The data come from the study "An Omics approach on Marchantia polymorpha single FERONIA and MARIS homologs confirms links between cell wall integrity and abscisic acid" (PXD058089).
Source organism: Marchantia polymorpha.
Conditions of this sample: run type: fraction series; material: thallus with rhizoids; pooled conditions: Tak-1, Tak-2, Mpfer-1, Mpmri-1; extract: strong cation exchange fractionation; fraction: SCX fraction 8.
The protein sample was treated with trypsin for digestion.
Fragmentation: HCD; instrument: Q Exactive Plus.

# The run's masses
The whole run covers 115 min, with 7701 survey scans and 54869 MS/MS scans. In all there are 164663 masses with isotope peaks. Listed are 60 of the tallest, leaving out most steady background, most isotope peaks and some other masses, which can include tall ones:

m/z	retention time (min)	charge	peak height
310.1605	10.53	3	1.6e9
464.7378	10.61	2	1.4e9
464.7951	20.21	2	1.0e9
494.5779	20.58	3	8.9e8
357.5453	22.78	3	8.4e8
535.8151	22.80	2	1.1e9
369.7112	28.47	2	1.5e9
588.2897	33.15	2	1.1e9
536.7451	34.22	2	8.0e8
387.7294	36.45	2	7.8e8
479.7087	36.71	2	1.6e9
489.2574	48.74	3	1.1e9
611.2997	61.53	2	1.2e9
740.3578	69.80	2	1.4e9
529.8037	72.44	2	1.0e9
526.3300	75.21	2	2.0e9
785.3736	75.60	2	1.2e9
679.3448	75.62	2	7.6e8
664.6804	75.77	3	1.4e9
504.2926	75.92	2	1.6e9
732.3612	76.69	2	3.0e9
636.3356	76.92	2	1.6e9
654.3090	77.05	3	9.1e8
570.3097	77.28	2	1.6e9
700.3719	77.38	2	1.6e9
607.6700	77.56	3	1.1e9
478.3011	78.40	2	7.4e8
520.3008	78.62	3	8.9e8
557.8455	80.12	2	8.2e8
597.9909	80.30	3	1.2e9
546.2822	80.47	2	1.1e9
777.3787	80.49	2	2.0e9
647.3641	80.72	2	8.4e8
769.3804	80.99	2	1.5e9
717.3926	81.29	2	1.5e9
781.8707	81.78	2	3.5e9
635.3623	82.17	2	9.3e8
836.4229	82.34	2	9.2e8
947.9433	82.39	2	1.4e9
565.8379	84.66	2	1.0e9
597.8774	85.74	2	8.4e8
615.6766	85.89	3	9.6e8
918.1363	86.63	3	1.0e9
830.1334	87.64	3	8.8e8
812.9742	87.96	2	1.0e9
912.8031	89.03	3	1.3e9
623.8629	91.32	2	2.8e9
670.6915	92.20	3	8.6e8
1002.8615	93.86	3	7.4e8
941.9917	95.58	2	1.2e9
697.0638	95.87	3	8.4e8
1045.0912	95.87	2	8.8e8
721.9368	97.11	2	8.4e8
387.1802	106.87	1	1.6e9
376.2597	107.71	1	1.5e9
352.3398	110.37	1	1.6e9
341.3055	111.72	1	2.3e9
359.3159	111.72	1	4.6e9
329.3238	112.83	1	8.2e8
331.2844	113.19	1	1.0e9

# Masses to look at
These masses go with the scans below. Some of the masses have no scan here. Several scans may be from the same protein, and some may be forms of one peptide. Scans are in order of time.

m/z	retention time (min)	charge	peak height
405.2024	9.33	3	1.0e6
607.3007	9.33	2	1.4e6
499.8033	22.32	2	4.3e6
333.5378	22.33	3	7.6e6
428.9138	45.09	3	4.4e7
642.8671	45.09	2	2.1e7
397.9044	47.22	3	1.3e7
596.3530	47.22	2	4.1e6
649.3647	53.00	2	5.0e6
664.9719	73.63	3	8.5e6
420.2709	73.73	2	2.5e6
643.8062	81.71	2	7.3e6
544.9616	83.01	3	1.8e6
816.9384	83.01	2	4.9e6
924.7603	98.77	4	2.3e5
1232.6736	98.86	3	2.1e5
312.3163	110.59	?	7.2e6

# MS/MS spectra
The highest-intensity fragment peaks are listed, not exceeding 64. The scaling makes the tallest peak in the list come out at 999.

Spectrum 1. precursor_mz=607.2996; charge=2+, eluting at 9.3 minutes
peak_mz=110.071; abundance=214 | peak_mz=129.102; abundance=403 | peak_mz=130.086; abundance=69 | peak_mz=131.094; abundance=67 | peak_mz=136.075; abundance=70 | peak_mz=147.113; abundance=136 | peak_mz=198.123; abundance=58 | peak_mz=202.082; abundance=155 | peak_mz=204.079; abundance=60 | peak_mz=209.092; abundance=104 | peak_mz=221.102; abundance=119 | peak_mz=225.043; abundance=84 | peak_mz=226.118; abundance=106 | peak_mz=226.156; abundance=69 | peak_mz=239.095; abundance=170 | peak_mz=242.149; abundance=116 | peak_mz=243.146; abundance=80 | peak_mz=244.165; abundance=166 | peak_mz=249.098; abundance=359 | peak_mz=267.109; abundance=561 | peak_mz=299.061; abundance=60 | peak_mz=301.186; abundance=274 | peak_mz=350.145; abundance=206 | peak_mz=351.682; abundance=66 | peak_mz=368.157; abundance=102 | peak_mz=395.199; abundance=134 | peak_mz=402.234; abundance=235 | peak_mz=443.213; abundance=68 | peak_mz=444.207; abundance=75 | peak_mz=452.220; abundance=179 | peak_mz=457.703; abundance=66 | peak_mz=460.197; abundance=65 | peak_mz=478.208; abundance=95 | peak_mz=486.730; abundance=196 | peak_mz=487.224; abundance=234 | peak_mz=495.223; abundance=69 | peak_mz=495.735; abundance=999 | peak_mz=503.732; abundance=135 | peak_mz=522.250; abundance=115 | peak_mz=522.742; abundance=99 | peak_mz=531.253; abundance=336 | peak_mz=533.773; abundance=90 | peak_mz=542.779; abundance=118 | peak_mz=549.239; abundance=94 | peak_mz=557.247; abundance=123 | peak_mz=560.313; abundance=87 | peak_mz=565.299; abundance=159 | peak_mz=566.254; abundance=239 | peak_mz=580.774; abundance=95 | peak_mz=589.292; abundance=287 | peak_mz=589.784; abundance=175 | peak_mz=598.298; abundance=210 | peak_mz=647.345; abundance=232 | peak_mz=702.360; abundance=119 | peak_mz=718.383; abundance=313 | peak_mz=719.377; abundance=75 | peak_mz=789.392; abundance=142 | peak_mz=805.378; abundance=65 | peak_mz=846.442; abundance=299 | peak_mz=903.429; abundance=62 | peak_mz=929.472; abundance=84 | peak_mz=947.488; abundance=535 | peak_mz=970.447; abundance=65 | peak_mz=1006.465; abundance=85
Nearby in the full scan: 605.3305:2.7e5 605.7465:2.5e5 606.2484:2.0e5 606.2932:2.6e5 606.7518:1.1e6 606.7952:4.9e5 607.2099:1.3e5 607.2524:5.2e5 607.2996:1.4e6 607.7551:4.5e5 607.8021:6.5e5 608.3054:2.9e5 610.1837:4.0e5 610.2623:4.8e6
Peptide: EHTQASGLQSR
Certainty: 99%
Source protein: BZIP domain-containing protein (AXG93_4225s1180, A0A176WTG9)
Matched peaks:
* 560.313 = y5
* 647.345 = y6
* 718.383 = y7
* 846.442 = y8
* 947.488 = y9
* 542.779 = y10(2+)
* 267.109 = b2
* 368.157 = b3
* 929.472 = y9-H2O
* 533.773 = y10-H2O(2+)
* 249.098 = b2-H2O
* 350.145 = b3-H2O
* 478.208 = b4-H2O
* 549.239 = b5-H2O
* 598.298 = p-H2O(2+)
* 110.071 = imm H

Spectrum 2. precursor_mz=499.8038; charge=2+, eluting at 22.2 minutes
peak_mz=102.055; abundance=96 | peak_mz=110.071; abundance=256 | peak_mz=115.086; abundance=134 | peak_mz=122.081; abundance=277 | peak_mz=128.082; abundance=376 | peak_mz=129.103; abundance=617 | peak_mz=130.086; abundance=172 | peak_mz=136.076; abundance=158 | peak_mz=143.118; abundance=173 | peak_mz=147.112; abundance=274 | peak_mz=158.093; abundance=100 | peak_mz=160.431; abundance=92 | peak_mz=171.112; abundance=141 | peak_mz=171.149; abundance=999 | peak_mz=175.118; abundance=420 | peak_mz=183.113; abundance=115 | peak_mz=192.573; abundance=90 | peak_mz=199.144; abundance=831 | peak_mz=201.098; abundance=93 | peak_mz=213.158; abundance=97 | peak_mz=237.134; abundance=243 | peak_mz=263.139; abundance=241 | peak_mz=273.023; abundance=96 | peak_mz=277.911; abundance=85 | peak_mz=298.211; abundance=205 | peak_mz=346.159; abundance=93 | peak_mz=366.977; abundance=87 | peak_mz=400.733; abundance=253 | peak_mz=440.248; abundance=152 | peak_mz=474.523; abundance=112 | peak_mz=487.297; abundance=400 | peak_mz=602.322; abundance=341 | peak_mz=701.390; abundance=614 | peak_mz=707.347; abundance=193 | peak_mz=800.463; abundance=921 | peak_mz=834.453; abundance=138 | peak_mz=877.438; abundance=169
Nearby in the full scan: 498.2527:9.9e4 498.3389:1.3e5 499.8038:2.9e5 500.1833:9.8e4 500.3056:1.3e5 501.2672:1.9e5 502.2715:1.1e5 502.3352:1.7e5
Peptide: VVVVDSRPK
Certainty: 99%
Source protein: Translation initiation factor eIF2B subunit delta (AXG93_4486s1080, A0A176W8Z4)
Matched peaks:
* 147.112 = y1
* 487.297 = y4
* 602.322 = y5
* 701.390 = y6
* 800.463 = y7
* 400.733 = y7(2+)
* 199.144 = b2
* 298.211 = b3
* 129.103 = y1-H2O
* 130.086 = y1-NH3
* 171.149 = a2

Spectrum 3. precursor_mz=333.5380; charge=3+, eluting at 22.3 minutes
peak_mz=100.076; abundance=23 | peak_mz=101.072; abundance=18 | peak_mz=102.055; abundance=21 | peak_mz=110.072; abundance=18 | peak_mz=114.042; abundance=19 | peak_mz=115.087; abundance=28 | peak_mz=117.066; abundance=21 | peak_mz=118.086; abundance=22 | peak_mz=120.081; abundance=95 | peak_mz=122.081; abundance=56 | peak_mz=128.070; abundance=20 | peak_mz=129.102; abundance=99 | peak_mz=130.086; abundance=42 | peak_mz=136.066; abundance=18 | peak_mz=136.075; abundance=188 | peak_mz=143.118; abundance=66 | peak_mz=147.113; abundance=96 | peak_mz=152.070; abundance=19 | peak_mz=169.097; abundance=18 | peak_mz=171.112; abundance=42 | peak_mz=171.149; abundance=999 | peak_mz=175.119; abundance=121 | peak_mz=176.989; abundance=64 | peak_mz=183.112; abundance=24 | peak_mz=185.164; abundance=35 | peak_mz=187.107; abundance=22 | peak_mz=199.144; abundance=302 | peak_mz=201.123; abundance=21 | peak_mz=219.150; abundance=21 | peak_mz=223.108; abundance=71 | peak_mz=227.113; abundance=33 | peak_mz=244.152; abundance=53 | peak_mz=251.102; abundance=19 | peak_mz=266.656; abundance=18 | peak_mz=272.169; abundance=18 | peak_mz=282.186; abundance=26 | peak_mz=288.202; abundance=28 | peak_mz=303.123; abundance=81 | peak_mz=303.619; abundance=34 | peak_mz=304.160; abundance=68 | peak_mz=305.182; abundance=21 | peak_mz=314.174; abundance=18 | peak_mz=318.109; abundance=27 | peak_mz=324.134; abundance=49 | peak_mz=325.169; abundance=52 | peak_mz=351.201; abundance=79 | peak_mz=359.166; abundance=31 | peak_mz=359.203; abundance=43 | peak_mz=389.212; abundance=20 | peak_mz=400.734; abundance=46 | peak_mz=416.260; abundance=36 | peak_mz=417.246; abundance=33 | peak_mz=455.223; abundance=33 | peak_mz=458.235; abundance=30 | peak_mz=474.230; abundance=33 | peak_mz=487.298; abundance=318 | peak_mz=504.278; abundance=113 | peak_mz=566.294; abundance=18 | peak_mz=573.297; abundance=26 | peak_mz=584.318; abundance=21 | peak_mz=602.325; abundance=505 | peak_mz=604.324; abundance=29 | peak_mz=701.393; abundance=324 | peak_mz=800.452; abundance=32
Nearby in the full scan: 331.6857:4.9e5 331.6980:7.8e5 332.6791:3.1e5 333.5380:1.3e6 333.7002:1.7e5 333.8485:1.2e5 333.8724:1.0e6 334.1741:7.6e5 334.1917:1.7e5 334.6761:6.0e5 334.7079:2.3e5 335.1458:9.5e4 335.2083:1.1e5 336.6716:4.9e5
Same neutral mass as scan 2, at another charge and at about the same time. Recurring here: scan 2's b2, y1, y4, y5, y6 and y7(2+).
Peptide: VVVVDSRPK
Certainty: 99%
Source protein: Translation initiation factor eIF2B subunit delta (AXG93_4486s1080, A0A176W8Z4)
Matched peaks:
* 147.113 = y1
* 487.298 = y4
* 244.152 = y4(2+)
* 602.325 = y5
* 701.393 = y6
* 351.201 = y6(2+)
* 400.734 = y7(2+)
* 199.144 = b2
* 129.102 = y1-H2O
* 130.086 = y1-NH3
* 584.318 = y5-H2O
* 171.149 = a2
* 359.166 = int. DSR
* 458.235 = int. VDSR

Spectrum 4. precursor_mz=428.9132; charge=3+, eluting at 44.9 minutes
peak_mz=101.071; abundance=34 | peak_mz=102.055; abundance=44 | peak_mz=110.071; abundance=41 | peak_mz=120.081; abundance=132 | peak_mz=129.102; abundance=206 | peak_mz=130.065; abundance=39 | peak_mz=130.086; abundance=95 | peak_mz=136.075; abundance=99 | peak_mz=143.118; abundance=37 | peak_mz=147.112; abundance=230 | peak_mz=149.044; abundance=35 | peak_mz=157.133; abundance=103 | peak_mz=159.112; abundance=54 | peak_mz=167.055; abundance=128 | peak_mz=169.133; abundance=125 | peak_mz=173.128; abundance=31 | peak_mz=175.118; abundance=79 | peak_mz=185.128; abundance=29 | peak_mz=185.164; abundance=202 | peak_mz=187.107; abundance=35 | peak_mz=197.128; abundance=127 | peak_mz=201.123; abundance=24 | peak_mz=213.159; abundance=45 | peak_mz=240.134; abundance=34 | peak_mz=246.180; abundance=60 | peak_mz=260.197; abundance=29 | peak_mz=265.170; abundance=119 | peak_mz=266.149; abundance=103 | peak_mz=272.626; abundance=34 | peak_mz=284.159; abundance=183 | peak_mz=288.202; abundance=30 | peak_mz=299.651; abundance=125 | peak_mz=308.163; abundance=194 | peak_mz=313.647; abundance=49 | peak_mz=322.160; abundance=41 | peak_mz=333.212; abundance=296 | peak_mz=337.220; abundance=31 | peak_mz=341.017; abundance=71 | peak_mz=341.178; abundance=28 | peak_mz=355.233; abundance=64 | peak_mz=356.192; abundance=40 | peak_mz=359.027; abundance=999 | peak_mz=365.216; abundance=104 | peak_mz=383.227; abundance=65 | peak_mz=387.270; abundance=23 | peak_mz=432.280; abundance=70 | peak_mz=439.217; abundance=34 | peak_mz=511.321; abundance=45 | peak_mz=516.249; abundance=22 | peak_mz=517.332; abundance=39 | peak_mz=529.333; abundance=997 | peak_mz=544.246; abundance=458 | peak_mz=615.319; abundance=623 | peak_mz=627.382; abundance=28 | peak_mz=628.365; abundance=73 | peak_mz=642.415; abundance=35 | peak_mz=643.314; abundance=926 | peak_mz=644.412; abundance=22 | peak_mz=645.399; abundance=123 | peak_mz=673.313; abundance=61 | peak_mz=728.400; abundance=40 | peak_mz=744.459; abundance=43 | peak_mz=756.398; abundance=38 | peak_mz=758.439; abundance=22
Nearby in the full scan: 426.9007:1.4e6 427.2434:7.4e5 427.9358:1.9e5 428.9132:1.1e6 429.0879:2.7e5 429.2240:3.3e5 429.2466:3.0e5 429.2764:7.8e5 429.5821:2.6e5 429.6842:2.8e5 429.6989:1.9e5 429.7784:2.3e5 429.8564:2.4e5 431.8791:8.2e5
Peptide: TRDGNVIPVSVK
Certainty: 99%
Source protein: Protein groES (AXG93_3016s1000, A0A176WBN8)
Matched peaks:
* 147.112 = y1
* 246.180 = y2
* 333.212 = y3
* 432.280 = y4
* 529.333 = y5
* 265.170 = y5(2+)
* 642.415 = y6
* 544.246 = b5
* 272.626 = b5(2+)
* 643.314 = b6
* 322.160 = b6(2+)
* 756.398 = b7
* 129.102 = y1-H2O
* 130.086 = y1-NH3
* 511.321 = y5-H2O
* 313.647 = b6-NH3(2+)
* 516.249 = a5
* 615.319 = a6
* 728.400 = a7
* 159.112 = int. VS-CO
* 169.133 = int. PV-CO
* 185.164 = int. VI-CO
* 187.107 = int. VS
* 197.128 = int. PV
* 213.159 = int. VI
* 266.149 = int. PVS-H2O
* 284.159 = int. PVS
* 383.227 = int. PVSV

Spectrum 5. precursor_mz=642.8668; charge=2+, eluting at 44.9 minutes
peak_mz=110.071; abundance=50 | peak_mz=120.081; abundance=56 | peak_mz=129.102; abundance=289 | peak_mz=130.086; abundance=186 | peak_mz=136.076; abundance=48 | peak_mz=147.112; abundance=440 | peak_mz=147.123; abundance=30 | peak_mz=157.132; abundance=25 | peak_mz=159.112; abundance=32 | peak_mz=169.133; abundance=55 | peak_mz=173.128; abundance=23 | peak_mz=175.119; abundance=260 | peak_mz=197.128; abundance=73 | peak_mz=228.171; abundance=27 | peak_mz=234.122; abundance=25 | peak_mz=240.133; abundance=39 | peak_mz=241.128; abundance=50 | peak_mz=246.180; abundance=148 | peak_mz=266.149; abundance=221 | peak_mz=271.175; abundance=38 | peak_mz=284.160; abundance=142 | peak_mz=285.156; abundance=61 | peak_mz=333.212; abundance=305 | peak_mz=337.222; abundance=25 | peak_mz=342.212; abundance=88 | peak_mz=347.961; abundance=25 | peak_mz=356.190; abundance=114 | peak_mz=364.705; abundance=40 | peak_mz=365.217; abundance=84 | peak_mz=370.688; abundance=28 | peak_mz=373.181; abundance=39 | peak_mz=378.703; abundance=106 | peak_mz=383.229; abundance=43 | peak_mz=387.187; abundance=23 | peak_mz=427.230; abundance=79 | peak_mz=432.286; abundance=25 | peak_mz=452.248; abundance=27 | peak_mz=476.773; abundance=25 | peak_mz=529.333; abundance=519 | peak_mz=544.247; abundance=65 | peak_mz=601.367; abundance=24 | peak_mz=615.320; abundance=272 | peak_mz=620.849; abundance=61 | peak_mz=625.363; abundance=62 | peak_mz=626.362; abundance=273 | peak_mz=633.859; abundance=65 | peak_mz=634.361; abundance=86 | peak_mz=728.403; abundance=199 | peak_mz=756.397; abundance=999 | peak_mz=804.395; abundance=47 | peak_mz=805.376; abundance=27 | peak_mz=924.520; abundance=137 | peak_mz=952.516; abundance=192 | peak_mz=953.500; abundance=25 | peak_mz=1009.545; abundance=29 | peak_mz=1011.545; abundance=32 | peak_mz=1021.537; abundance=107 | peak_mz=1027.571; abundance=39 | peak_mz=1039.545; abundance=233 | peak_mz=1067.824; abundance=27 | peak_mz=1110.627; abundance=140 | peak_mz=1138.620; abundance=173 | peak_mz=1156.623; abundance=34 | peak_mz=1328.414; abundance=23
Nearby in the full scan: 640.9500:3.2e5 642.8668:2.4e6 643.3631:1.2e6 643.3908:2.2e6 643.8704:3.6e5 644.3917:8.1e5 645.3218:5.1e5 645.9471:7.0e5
The same neutral mass as scan 4, at another charge and at about the same time. Shared peaks include that scan's b5, b7, y1, y2, y3, y4 and y5.
Peptide: TRDGNVIPVSVK
Certainty: 99%
Source protein: Protein groES (AXG93_3016s1000, A0A176WBN8)
Matched peaks:
* 147.112 = y1
* 246.180 = y2
* 333.212 = y3
* 432.286 = y4
* 529.333 = y5
* 1027.571 = y10
* 373.181 = b3
* 544.247 = b5
* 756.397 = b7
* 378.703 = b7(2+)
* 427.230 = b8(2+)
* 952.516 = b9
* 1039.545 = b10
* 1138.620 = b11
* 129.102 = y1-H2O
* 130.086 = y1-NH3
* 228.171 = y2-H2O
* 241.128 = b2-NH3
* 1021.537 = b10-H2O
* 728.403 = a7
* 924.520 = a9
* 1110.627 = a11
* 633.859 = p-H2O(2+)
* 169.133 = int. PV-CO
* 197.128 = int. PV
* 266.149 = int. PVS-H2O
* 284.160 = int. PVS
* 383.229 = int. PVSV
* 634.361 = p-H2O(2+) isotope

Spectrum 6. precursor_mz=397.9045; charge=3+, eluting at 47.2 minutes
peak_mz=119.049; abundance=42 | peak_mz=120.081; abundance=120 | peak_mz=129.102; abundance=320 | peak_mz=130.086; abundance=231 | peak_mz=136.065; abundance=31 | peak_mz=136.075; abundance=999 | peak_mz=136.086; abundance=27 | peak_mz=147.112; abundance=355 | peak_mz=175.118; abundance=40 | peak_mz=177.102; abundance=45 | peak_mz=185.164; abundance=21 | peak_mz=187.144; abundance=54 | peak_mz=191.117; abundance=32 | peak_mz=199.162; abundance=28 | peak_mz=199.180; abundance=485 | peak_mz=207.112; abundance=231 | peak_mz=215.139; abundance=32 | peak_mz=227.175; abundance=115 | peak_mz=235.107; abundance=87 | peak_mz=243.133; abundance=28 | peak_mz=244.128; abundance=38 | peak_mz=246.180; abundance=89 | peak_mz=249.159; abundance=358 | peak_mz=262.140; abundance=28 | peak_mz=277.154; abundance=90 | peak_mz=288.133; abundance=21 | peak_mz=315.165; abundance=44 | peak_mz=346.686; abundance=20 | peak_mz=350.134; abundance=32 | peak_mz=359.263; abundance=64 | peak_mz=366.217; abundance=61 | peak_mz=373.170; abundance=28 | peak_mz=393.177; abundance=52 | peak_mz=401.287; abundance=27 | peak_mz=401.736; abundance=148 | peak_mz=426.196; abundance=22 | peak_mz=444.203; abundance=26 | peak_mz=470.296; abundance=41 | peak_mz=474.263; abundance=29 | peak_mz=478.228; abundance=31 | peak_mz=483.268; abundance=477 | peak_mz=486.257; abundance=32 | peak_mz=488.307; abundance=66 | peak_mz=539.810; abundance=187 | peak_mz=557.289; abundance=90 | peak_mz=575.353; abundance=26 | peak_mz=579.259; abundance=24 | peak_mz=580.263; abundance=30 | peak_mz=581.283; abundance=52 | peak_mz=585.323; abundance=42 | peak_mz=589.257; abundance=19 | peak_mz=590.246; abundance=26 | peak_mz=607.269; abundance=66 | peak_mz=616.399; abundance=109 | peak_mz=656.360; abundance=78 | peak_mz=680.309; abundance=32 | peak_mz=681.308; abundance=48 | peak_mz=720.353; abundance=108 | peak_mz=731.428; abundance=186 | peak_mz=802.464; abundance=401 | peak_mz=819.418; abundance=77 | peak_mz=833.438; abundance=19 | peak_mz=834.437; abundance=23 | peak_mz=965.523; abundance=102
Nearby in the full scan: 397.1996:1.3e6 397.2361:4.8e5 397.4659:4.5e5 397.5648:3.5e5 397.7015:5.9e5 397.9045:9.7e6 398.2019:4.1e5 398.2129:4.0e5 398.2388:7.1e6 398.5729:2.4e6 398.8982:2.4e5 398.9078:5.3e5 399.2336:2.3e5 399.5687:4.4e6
Peptide: ILYADKEIVK
Certainty: 99%
Source protein: Translation initiation factor eIF2B subunit delta (AXG93_4486s1080, A0A176W8Z4)
Matched peaks:
* 147.112 = y1
* 246.180 = y2
* 359.263 = y3
* 488.307 = y4
* 616.399 = y5
* 731.428 = y6
* 366.217 = y6(2+)
* 802.464 = y7
* 401.736 = y7(2+)
* 965.523 = y8
* 483.268 = y8(2+)
* 539.810 = y9(2+)
* 227.175 = b2
* 833.438 = b7
* 129.102 = y1-H2O
* 130.086 = y1-NH3
* 470.296 = y4-H2O
* 474.263 = y8-H2O(2+)
* 199.180 = a2
* 207.112 = int. YA-CO
* 215.139 = int. EI-CO
* 235.107 = int. YA
* 243.133 = int. EI
* 244.128 = int. DK
* 249.159 = int. LY-CO
* 277.154 = int. LY
* 315.165 = int. ADK
* 350.134 = int. YAD
* 373.170 = int. DKE
* 478.228 = int. YADK
* 486.257 = int. DKEI
* 136.075 = imm Y

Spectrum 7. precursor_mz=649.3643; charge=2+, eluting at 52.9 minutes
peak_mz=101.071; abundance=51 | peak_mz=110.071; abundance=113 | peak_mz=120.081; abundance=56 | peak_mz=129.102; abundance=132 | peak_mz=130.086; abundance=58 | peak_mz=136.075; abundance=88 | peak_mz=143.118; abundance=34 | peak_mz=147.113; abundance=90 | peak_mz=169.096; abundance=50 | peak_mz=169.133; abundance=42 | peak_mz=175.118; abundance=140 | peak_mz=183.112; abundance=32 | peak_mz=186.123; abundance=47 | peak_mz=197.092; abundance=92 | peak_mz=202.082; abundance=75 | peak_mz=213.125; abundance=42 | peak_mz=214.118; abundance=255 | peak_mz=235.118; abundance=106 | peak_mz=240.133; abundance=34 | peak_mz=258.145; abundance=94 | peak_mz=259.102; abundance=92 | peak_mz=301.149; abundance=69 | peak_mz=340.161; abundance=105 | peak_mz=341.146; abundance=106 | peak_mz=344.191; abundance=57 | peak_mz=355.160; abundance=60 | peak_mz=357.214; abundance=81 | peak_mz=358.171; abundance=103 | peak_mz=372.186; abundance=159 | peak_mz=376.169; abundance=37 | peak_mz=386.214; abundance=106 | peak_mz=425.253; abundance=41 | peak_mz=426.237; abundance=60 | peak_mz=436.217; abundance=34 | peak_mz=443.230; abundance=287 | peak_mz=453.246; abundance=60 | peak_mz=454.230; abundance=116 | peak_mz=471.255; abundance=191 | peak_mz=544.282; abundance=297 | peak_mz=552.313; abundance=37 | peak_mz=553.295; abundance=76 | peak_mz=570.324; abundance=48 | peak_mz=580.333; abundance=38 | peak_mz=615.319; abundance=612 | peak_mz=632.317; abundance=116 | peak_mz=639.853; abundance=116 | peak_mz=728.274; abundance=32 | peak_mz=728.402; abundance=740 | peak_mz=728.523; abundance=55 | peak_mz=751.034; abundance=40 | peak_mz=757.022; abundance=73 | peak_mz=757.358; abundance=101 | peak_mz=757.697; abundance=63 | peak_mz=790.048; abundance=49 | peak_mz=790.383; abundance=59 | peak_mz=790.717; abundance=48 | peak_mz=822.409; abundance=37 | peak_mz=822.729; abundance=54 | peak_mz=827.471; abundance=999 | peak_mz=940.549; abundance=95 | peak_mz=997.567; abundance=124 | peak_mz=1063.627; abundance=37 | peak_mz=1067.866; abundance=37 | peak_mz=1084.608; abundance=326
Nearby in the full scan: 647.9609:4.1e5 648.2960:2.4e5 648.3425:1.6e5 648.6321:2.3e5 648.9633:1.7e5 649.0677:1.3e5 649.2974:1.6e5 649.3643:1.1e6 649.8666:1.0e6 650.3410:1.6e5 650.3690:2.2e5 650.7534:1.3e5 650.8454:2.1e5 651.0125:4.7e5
Peptide: VNSGIVIATGPGGR
Certainty: 98%
Source protein: Protein groES (AXG93_3016s1000, A0A176WBN8)
Matched peaks:
* 175.118 = y1
* 386.214 = y4
* 544.282 = y6
* 615.319 = y7
* 728.402 = y8
* 827.471 = y9
* 940.549 = y10
* 997.567 = y11
* 1084.608 = y12
* 214.118 = b2
* 301.149 = b3
* 358.171 = b4
* 471.255 = b5
* 570.324 = b6
* 197.092 = b2-NH3
* 340.161 = b4-H2O
* 341.146 = b4-NH3
* 453.246 = b5-H2O
* 454.230 = b5-NH3
* 552.313 = b6-H2O
* 553.295 = b6-NH3
* 186.123 = a2
* 202.082 = int. NS
* 240.133 = int. SGI-H2O
* 258.145 = int. SGI
* 259.102 = int. NSG
* 357.214 = int. SGIV
* 372.186 = int. NSGI

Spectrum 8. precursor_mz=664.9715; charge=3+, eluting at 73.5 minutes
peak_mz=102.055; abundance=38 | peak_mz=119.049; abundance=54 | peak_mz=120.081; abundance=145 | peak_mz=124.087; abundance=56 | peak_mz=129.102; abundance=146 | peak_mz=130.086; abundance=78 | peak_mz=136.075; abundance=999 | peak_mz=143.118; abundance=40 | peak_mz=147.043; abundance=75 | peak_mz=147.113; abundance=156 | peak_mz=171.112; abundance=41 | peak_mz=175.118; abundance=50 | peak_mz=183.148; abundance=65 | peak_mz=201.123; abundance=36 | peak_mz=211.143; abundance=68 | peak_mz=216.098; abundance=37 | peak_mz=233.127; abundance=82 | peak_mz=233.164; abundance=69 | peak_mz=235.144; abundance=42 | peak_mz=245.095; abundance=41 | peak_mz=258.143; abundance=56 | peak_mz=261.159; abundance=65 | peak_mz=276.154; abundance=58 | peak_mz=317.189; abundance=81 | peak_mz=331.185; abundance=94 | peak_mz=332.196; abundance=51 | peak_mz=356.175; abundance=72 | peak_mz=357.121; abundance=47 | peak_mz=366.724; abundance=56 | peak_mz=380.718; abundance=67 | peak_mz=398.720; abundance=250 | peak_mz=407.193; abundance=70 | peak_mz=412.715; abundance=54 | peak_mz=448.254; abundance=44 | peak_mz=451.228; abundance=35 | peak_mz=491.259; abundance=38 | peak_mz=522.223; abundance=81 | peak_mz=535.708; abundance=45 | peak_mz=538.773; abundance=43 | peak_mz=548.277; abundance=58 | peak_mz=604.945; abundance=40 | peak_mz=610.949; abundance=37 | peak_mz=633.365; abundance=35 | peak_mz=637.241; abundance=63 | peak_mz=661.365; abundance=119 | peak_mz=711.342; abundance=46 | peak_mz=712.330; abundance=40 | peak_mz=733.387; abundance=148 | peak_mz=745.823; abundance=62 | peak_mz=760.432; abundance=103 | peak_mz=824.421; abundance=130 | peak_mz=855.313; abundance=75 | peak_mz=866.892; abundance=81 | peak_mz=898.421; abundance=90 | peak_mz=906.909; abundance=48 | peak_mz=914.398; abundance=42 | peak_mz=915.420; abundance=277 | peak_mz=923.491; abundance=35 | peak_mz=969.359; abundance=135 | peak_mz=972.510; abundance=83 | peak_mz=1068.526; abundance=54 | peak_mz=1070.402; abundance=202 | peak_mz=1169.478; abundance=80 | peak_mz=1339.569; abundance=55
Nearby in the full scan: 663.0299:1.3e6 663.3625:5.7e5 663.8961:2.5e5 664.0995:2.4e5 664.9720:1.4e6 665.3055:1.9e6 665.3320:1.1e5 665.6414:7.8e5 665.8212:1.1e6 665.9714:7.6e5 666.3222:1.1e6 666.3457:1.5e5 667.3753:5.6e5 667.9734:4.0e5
Peptide: not identified

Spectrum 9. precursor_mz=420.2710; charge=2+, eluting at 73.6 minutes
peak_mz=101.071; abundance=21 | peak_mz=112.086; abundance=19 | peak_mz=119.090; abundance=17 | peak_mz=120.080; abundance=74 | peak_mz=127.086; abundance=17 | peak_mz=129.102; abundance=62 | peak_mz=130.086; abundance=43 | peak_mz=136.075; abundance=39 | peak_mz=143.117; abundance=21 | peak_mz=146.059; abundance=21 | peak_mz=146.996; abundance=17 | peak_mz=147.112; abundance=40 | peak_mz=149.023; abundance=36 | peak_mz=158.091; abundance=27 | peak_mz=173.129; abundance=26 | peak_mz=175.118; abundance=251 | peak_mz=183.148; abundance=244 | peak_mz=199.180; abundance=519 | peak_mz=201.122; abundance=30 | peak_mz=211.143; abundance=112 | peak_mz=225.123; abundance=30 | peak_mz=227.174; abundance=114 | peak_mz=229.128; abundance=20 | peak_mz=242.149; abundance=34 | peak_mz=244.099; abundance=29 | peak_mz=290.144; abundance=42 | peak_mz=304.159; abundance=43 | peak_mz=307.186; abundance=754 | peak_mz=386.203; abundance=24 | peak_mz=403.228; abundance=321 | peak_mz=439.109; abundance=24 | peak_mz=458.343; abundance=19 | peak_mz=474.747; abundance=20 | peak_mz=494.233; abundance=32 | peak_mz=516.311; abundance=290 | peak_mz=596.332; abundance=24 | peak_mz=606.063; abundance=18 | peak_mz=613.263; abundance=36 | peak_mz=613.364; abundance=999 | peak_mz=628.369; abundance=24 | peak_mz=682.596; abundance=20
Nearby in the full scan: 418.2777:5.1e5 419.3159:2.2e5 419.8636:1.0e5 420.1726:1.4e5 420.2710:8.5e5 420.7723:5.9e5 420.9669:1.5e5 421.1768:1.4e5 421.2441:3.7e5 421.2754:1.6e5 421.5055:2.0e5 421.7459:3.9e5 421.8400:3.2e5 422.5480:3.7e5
Peptide: LIPLLDR
Certainty: 85%
Other candidates: ILPLLDR 5%; ILPLIDR 5%
The sequence fits with Ile and with Leu.
Source protein: Protein groES (AXG93_3016s1000, A0A176WBN8)
Matched peaks for the leading candidate:
* 175.118 = y1
* 290.144 = y2
* 403.228 = y3
* 516.311 = y4
* 613.364 = y5
* 307.186 = y5(2+)
* 227.174 = b2
* 158.091 = y1-NH3
* 386.203 = y3-NH3
* 596.332 = y5-NH3
* 199.180 = a2
* 183.148 = int. IP-CO
* 211.143 = int. IP
* 112.086 = imm R-NH3

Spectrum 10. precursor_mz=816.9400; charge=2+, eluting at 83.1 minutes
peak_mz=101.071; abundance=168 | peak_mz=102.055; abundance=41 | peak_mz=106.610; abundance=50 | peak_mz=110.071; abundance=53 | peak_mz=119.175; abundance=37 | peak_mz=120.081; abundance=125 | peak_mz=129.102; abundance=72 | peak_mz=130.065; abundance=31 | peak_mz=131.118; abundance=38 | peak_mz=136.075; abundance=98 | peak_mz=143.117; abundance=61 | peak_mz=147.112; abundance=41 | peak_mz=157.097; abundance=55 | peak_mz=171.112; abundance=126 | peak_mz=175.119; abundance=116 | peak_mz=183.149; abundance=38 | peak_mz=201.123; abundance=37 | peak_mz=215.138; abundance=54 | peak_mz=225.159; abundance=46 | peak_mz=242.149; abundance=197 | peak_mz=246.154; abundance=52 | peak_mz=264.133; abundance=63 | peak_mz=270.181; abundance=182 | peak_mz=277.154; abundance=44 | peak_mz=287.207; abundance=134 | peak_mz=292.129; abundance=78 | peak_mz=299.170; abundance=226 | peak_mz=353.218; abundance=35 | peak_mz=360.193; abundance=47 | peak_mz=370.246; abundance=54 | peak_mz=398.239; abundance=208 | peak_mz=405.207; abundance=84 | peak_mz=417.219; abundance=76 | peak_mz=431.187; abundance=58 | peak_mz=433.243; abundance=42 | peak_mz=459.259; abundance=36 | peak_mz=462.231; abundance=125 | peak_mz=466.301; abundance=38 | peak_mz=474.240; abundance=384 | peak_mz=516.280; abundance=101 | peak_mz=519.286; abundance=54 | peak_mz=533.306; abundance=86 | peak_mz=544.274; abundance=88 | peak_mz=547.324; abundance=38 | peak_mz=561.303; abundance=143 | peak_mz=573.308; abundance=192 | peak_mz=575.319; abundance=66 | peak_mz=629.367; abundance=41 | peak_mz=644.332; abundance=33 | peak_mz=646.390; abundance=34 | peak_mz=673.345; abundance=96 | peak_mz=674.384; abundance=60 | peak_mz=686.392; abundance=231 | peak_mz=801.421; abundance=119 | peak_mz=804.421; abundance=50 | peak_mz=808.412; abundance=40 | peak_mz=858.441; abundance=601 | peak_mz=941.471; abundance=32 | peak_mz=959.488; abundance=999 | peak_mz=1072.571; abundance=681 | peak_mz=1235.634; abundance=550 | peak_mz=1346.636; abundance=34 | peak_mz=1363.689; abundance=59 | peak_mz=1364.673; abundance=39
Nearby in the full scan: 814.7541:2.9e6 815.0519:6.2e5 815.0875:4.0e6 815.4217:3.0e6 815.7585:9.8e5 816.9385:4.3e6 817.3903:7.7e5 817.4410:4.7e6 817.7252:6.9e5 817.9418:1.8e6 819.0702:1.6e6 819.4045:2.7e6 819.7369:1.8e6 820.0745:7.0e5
Peptide: VGLQYLTGDLVGGNAR
Certainty: 99%
Source protein: Translation initiation factor eIF2B subunit delta (AXG93_4486s1080, A0A176W8Z4)
Matched peaks:
* 175.119 = y1
* 246.154 = y2
* 417.219 = y4
* 474.240 = y5
* 573.308 = y6
* 686.392 = y7
* 801.421 = y8
* 858.441 = y9
* 959.488 = y10
* 1072.571 = y11
* 1235.634 = y12
* 1363.689 = y13
* 157.097 = b2
* 270.181 = b3
* 398.239 = b4
* 561.303 = b5
* 674.384 = b6
* 941.471 = y10-H2O
* 673.345 = y13-H2O(2+)
* 544.274 = b5-NH3
* 129.102 = a2
* 370.246 = a4
* 533.306 = a5
* 646.390 = a6
* 143.117 = int. GL-CO
* 171.112 = int. GL
* 215.138 = int. LT
* 242.149 = int. LQ
* 264.133 = int. QY-CO
* 277.154 = int. YL
* 292.129 = int. QY
* 299.170 = int. GLQ
* 462.231 = int. GLQY
* 101.071 = imm Q
* 136.075 = imm Y

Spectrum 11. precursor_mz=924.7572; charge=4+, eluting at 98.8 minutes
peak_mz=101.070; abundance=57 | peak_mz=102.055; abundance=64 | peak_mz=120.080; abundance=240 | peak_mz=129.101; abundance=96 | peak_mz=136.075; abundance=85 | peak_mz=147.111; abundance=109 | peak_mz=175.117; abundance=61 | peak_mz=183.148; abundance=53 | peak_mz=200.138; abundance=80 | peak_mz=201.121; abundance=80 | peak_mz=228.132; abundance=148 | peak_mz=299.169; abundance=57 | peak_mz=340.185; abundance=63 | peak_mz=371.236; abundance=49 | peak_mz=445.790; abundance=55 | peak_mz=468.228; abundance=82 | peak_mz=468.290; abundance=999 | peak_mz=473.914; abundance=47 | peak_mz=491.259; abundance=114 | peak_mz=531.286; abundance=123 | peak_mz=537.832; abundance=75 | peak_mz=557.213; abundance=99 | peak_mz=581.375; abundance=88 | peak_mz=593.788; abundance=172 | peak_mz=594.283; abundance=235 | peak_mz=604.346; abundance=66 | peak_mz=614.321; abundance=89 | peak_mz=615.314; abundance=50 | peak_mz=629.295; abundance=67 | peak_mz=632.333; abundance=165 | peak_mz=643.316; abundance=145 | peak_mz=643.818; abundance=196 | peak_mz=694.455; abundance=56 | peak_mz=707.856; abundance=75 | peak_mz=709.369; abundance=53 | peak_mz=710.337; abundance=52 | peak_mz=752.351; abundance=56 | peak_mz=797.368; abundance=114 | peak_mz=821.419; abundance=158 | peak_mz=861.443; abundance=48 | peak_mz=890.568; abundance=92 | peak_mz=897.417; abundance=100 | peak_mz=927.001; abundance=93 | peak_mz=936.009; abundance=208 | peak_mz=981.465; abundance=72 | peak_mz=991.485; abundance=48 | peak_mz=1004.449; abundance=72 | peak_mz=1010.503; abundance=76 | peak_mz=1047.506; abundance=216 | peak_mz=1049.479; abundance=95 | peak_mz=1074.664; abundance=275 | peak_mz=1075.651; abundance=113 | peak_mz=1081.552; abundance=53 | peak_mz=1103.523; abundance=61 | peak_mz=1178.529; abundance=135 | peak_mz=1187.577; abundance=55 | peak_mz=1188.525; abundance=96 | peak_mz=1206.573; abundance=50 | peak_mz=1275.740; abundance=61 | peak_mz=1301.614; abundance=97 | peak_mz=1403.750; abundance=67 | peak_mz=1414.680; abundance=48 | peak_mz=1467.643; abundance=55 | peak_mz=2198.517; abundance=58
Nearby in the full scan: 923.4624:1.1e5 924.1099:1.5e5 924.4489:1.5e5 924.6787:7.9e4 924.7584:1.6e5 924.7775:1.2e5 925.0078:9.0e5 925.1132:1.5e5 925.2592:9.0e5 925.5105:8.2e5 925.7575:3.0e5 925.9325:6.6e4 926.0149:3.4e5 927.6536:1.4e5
Peptide: QVGFVTPGEGTDLINLAIPLEQGANSPSPVLIPPVR
Certainty: 90%
Source protein: Translation initiation factor eIF2B subunit delta (AXG93_4486s1080, A0A176W8Z4)
Matched peaks:
* 175.117 = y1
* 371.236 = y3
* 468.290 = y4
* 581.375 = y5
* 694.455 = y6
* 890.568 = y8
* 445.790 = y8(2+)
* 1074.664 = y10
* 537.832 = y10(2+)
* 1275.740 = y12
* 936.009 = y18(2+)
* 228.132 = b2
* 531.286 = b5
* 632.333 = b6
* 1188.525 = b12
* 1301.614 = b13
* 927.001 = y18-H2O(2+)
* 614.321 = b6-H2O
* 615.314 = b6-NH3
* 101.070 = a1
* 200.138 = a2
* 201.121 = int. VT
* 299.169 = int. NLA
* 340.185 = int. PLE
* 557.213 = int. PGEGTD
* 102.055 = imm E
* 120.080 = imm F
Likely interfering peptide: DGFGDGKDLVVTVMSAMGEEQIC(+57.02)ALK (3+, m/z 924.11): y1 147.111, y4 491.259, y5 604.346, y7 861.443, y9 1047.506, b11 1103.523, y13 1467.643

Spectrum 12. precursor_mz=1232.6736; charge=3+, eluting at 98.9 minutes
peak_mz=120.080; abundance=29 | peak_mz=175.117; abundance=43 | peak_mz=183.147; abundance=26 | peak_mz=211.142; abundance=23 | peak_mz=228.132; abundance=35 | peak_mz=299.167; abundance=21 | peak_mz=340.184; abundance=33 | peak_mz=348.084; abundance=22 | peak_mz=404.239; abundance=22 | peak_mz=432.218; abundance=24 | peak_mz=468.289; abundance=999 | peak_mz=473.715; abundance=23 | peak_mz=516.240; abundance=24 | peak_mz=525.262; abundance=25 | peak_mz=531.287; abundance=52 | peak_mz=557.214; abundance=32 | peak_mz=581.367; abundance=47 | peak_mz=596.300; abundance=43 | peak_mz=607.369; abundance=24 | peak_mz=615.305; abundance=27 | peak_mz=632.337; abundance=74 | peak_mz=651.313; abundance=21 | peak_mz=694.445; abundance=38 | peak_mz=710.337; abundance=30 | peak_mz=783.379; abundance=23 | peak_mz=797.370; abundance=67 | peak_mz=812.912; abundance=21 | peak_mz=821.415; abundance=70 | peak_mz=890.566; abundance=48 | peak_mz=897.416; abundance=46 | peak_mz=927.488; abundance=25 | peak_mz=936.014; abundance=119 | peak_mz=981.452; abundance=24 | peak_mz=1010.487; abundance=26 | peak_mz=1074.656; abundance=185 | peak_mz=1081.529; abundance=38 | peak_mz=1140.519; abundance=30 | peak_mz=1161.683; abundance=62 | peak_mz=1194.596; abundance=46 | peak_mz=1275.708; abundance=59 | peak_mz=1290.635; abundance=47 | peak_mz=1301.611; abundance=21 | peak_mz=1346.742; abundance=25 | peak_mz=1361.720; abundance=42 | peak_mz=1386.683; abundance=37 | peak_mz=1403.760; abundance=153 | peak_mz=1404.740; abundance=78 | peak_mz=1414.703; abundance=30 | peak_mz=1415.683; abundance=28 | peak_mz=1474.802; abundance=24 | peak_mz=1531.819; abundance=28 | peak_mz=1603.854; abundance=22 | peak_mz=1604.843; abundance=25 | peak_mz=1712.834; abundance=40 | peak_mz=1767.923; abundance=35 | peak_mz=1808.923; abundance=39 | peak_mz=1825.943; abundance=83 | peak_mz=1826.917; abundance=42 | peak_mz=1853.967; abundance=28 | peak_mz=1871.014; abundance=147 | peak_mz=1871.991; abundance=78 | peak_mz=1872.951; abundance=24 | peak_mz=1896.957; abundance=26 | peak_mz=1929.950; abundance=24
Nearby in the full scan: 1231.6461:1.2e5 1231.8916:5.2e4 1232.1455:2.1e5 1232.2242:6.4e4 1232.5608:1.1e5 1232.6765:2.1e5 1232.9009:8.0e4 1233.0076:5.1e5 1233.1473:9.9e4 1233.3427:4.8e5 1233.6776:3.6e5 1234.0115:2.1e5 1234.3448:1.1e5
The same neutral mass as scan 11, in a different charge state and at about the same time. Shared peaks include that scan's b13, y1, y4, y5, y6, y8, y10 and y18(2+).
Peptide: QVGFVTPGEGTDLINLAIPLEQGANSPSPVLIPPVR
Certainty: 90%
Source protein: Translation initiation factor eIF2B subunit delta (AXG93_4486s1080, A0A176W8Z4)
Matched peaks:
* 175.117 = y1
* 468.289 = y4
* 581.367 = y5
* 694.445 = y6
* 890.566 = y8
* 1074.656 = y10
* 1161.683 = y11
* 1275.708 = y12
* 1346.742 = y13
* 1403.760 = y14
* 1531.819 = y15
* 1871.014 = y18
* 936.014 = y18(2+)
* 228.132 = b2
* 432.218 = b4
* 531.287 = b5
* 632.337 = b6
* 1301.611 = b13
* 1414.703 = b14
* 1825.943 = b18
* 1853.967 = y18-NH3
* 927.488 = y18-NH3(2+)
* 615.305 = b6-NH3
* 1808.923 = b18-NH3
* 183.147 = int. IP-CO
* 211.142 = int. IP
* 299.167 = int. NLA
* 340.184 = int. PLE
* 525.262 = int. PLEQG
* 557.214 = int. PGEGTD
* 596.300 = int. PLEQGA
* 607.369 = int. PSPVLI
* 120.080 = imm F

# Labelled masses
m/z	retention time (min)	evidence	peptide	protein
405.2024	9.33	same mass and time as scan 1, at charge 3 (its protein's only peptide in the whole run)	EHTQASGLQSR	BZIP domain-containing protein (A0A176WTG9) (rests on one peptide)
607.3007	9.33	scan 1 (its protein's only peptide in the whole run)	EHTQASGLQSR	BZIP domain-containing protein (A0A176WTG9) (rests on one peptide)
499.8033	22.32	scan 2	VVVVDSRPK	Translation initiation factor eIF2B subunit delta (A0A176W8Z4)
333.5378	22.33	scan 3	VVVVDSRPK	Translation initiation factor eIF2B subunit delta (A0A176W8Z4)
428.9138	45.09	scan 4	TRDGNVIPVSVK	Protein groES (A0A176WBN8)
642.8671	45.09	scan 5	TRDGNVIPVSVK	Protein groES (A0A176WBN8)
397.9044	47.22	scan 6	ILYADKEIVK	Translation initiation factor eIF2B subunit delta (A0A176W8Z4)
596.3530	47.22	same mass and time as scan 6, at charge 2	ILYADKEIVK	Translation initiation factor eIF2B subunit delta (A0A176W8Z4)
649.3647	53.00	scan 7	VNSGIVIATGPGGR	Protein groES (A0A176WBN8)
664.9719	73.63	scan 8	unlabelled	-
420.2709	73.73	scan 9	LIPLLDR	Protein groES (A0A176WBN8)
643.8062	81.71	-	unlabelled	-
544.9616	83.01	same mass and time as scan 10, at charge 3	VGLQYLTGDLVGGNAR	Translation initiation factor eIF2B subunit delta (A0A176W8Z4)
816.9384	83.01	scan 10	VGLQYLTGDLVGGNAR	Translation initiation factor eIF2B subunit delta (A0A176W8Z4)
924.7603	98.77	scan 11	QVGFVTPGEGTDLINLAIPLEQGANSPSPVLIPPVR	Translation initiation factor eIF2B subunit delta (A0A176W8Z4)
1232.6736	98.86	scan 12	QVGFVTPGEGTDLINLAIPLEQGANSPSPVLIPPVR	Translation initiation factor eIF2B subunit delta (A0A176W8Z4)
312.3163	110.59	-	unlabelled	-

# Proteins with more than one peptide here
- Scans 2, 3, 6, 10, 11 and 12: 4 peptides of Translation initiation factor eIF2B subunit delta (AXG93_4486s1080, A0A176W8Z4). These scans cover residues 15-50, 405-420, 507-516 and 553-561 of its 723 residues.
- Scans 4, 5, 7 and 9: 3 peptides of Protein groES (AXG93_3016s1000, A0A176WBN8). These scans cover residues 5-11 and 38-63 of its 99 residues.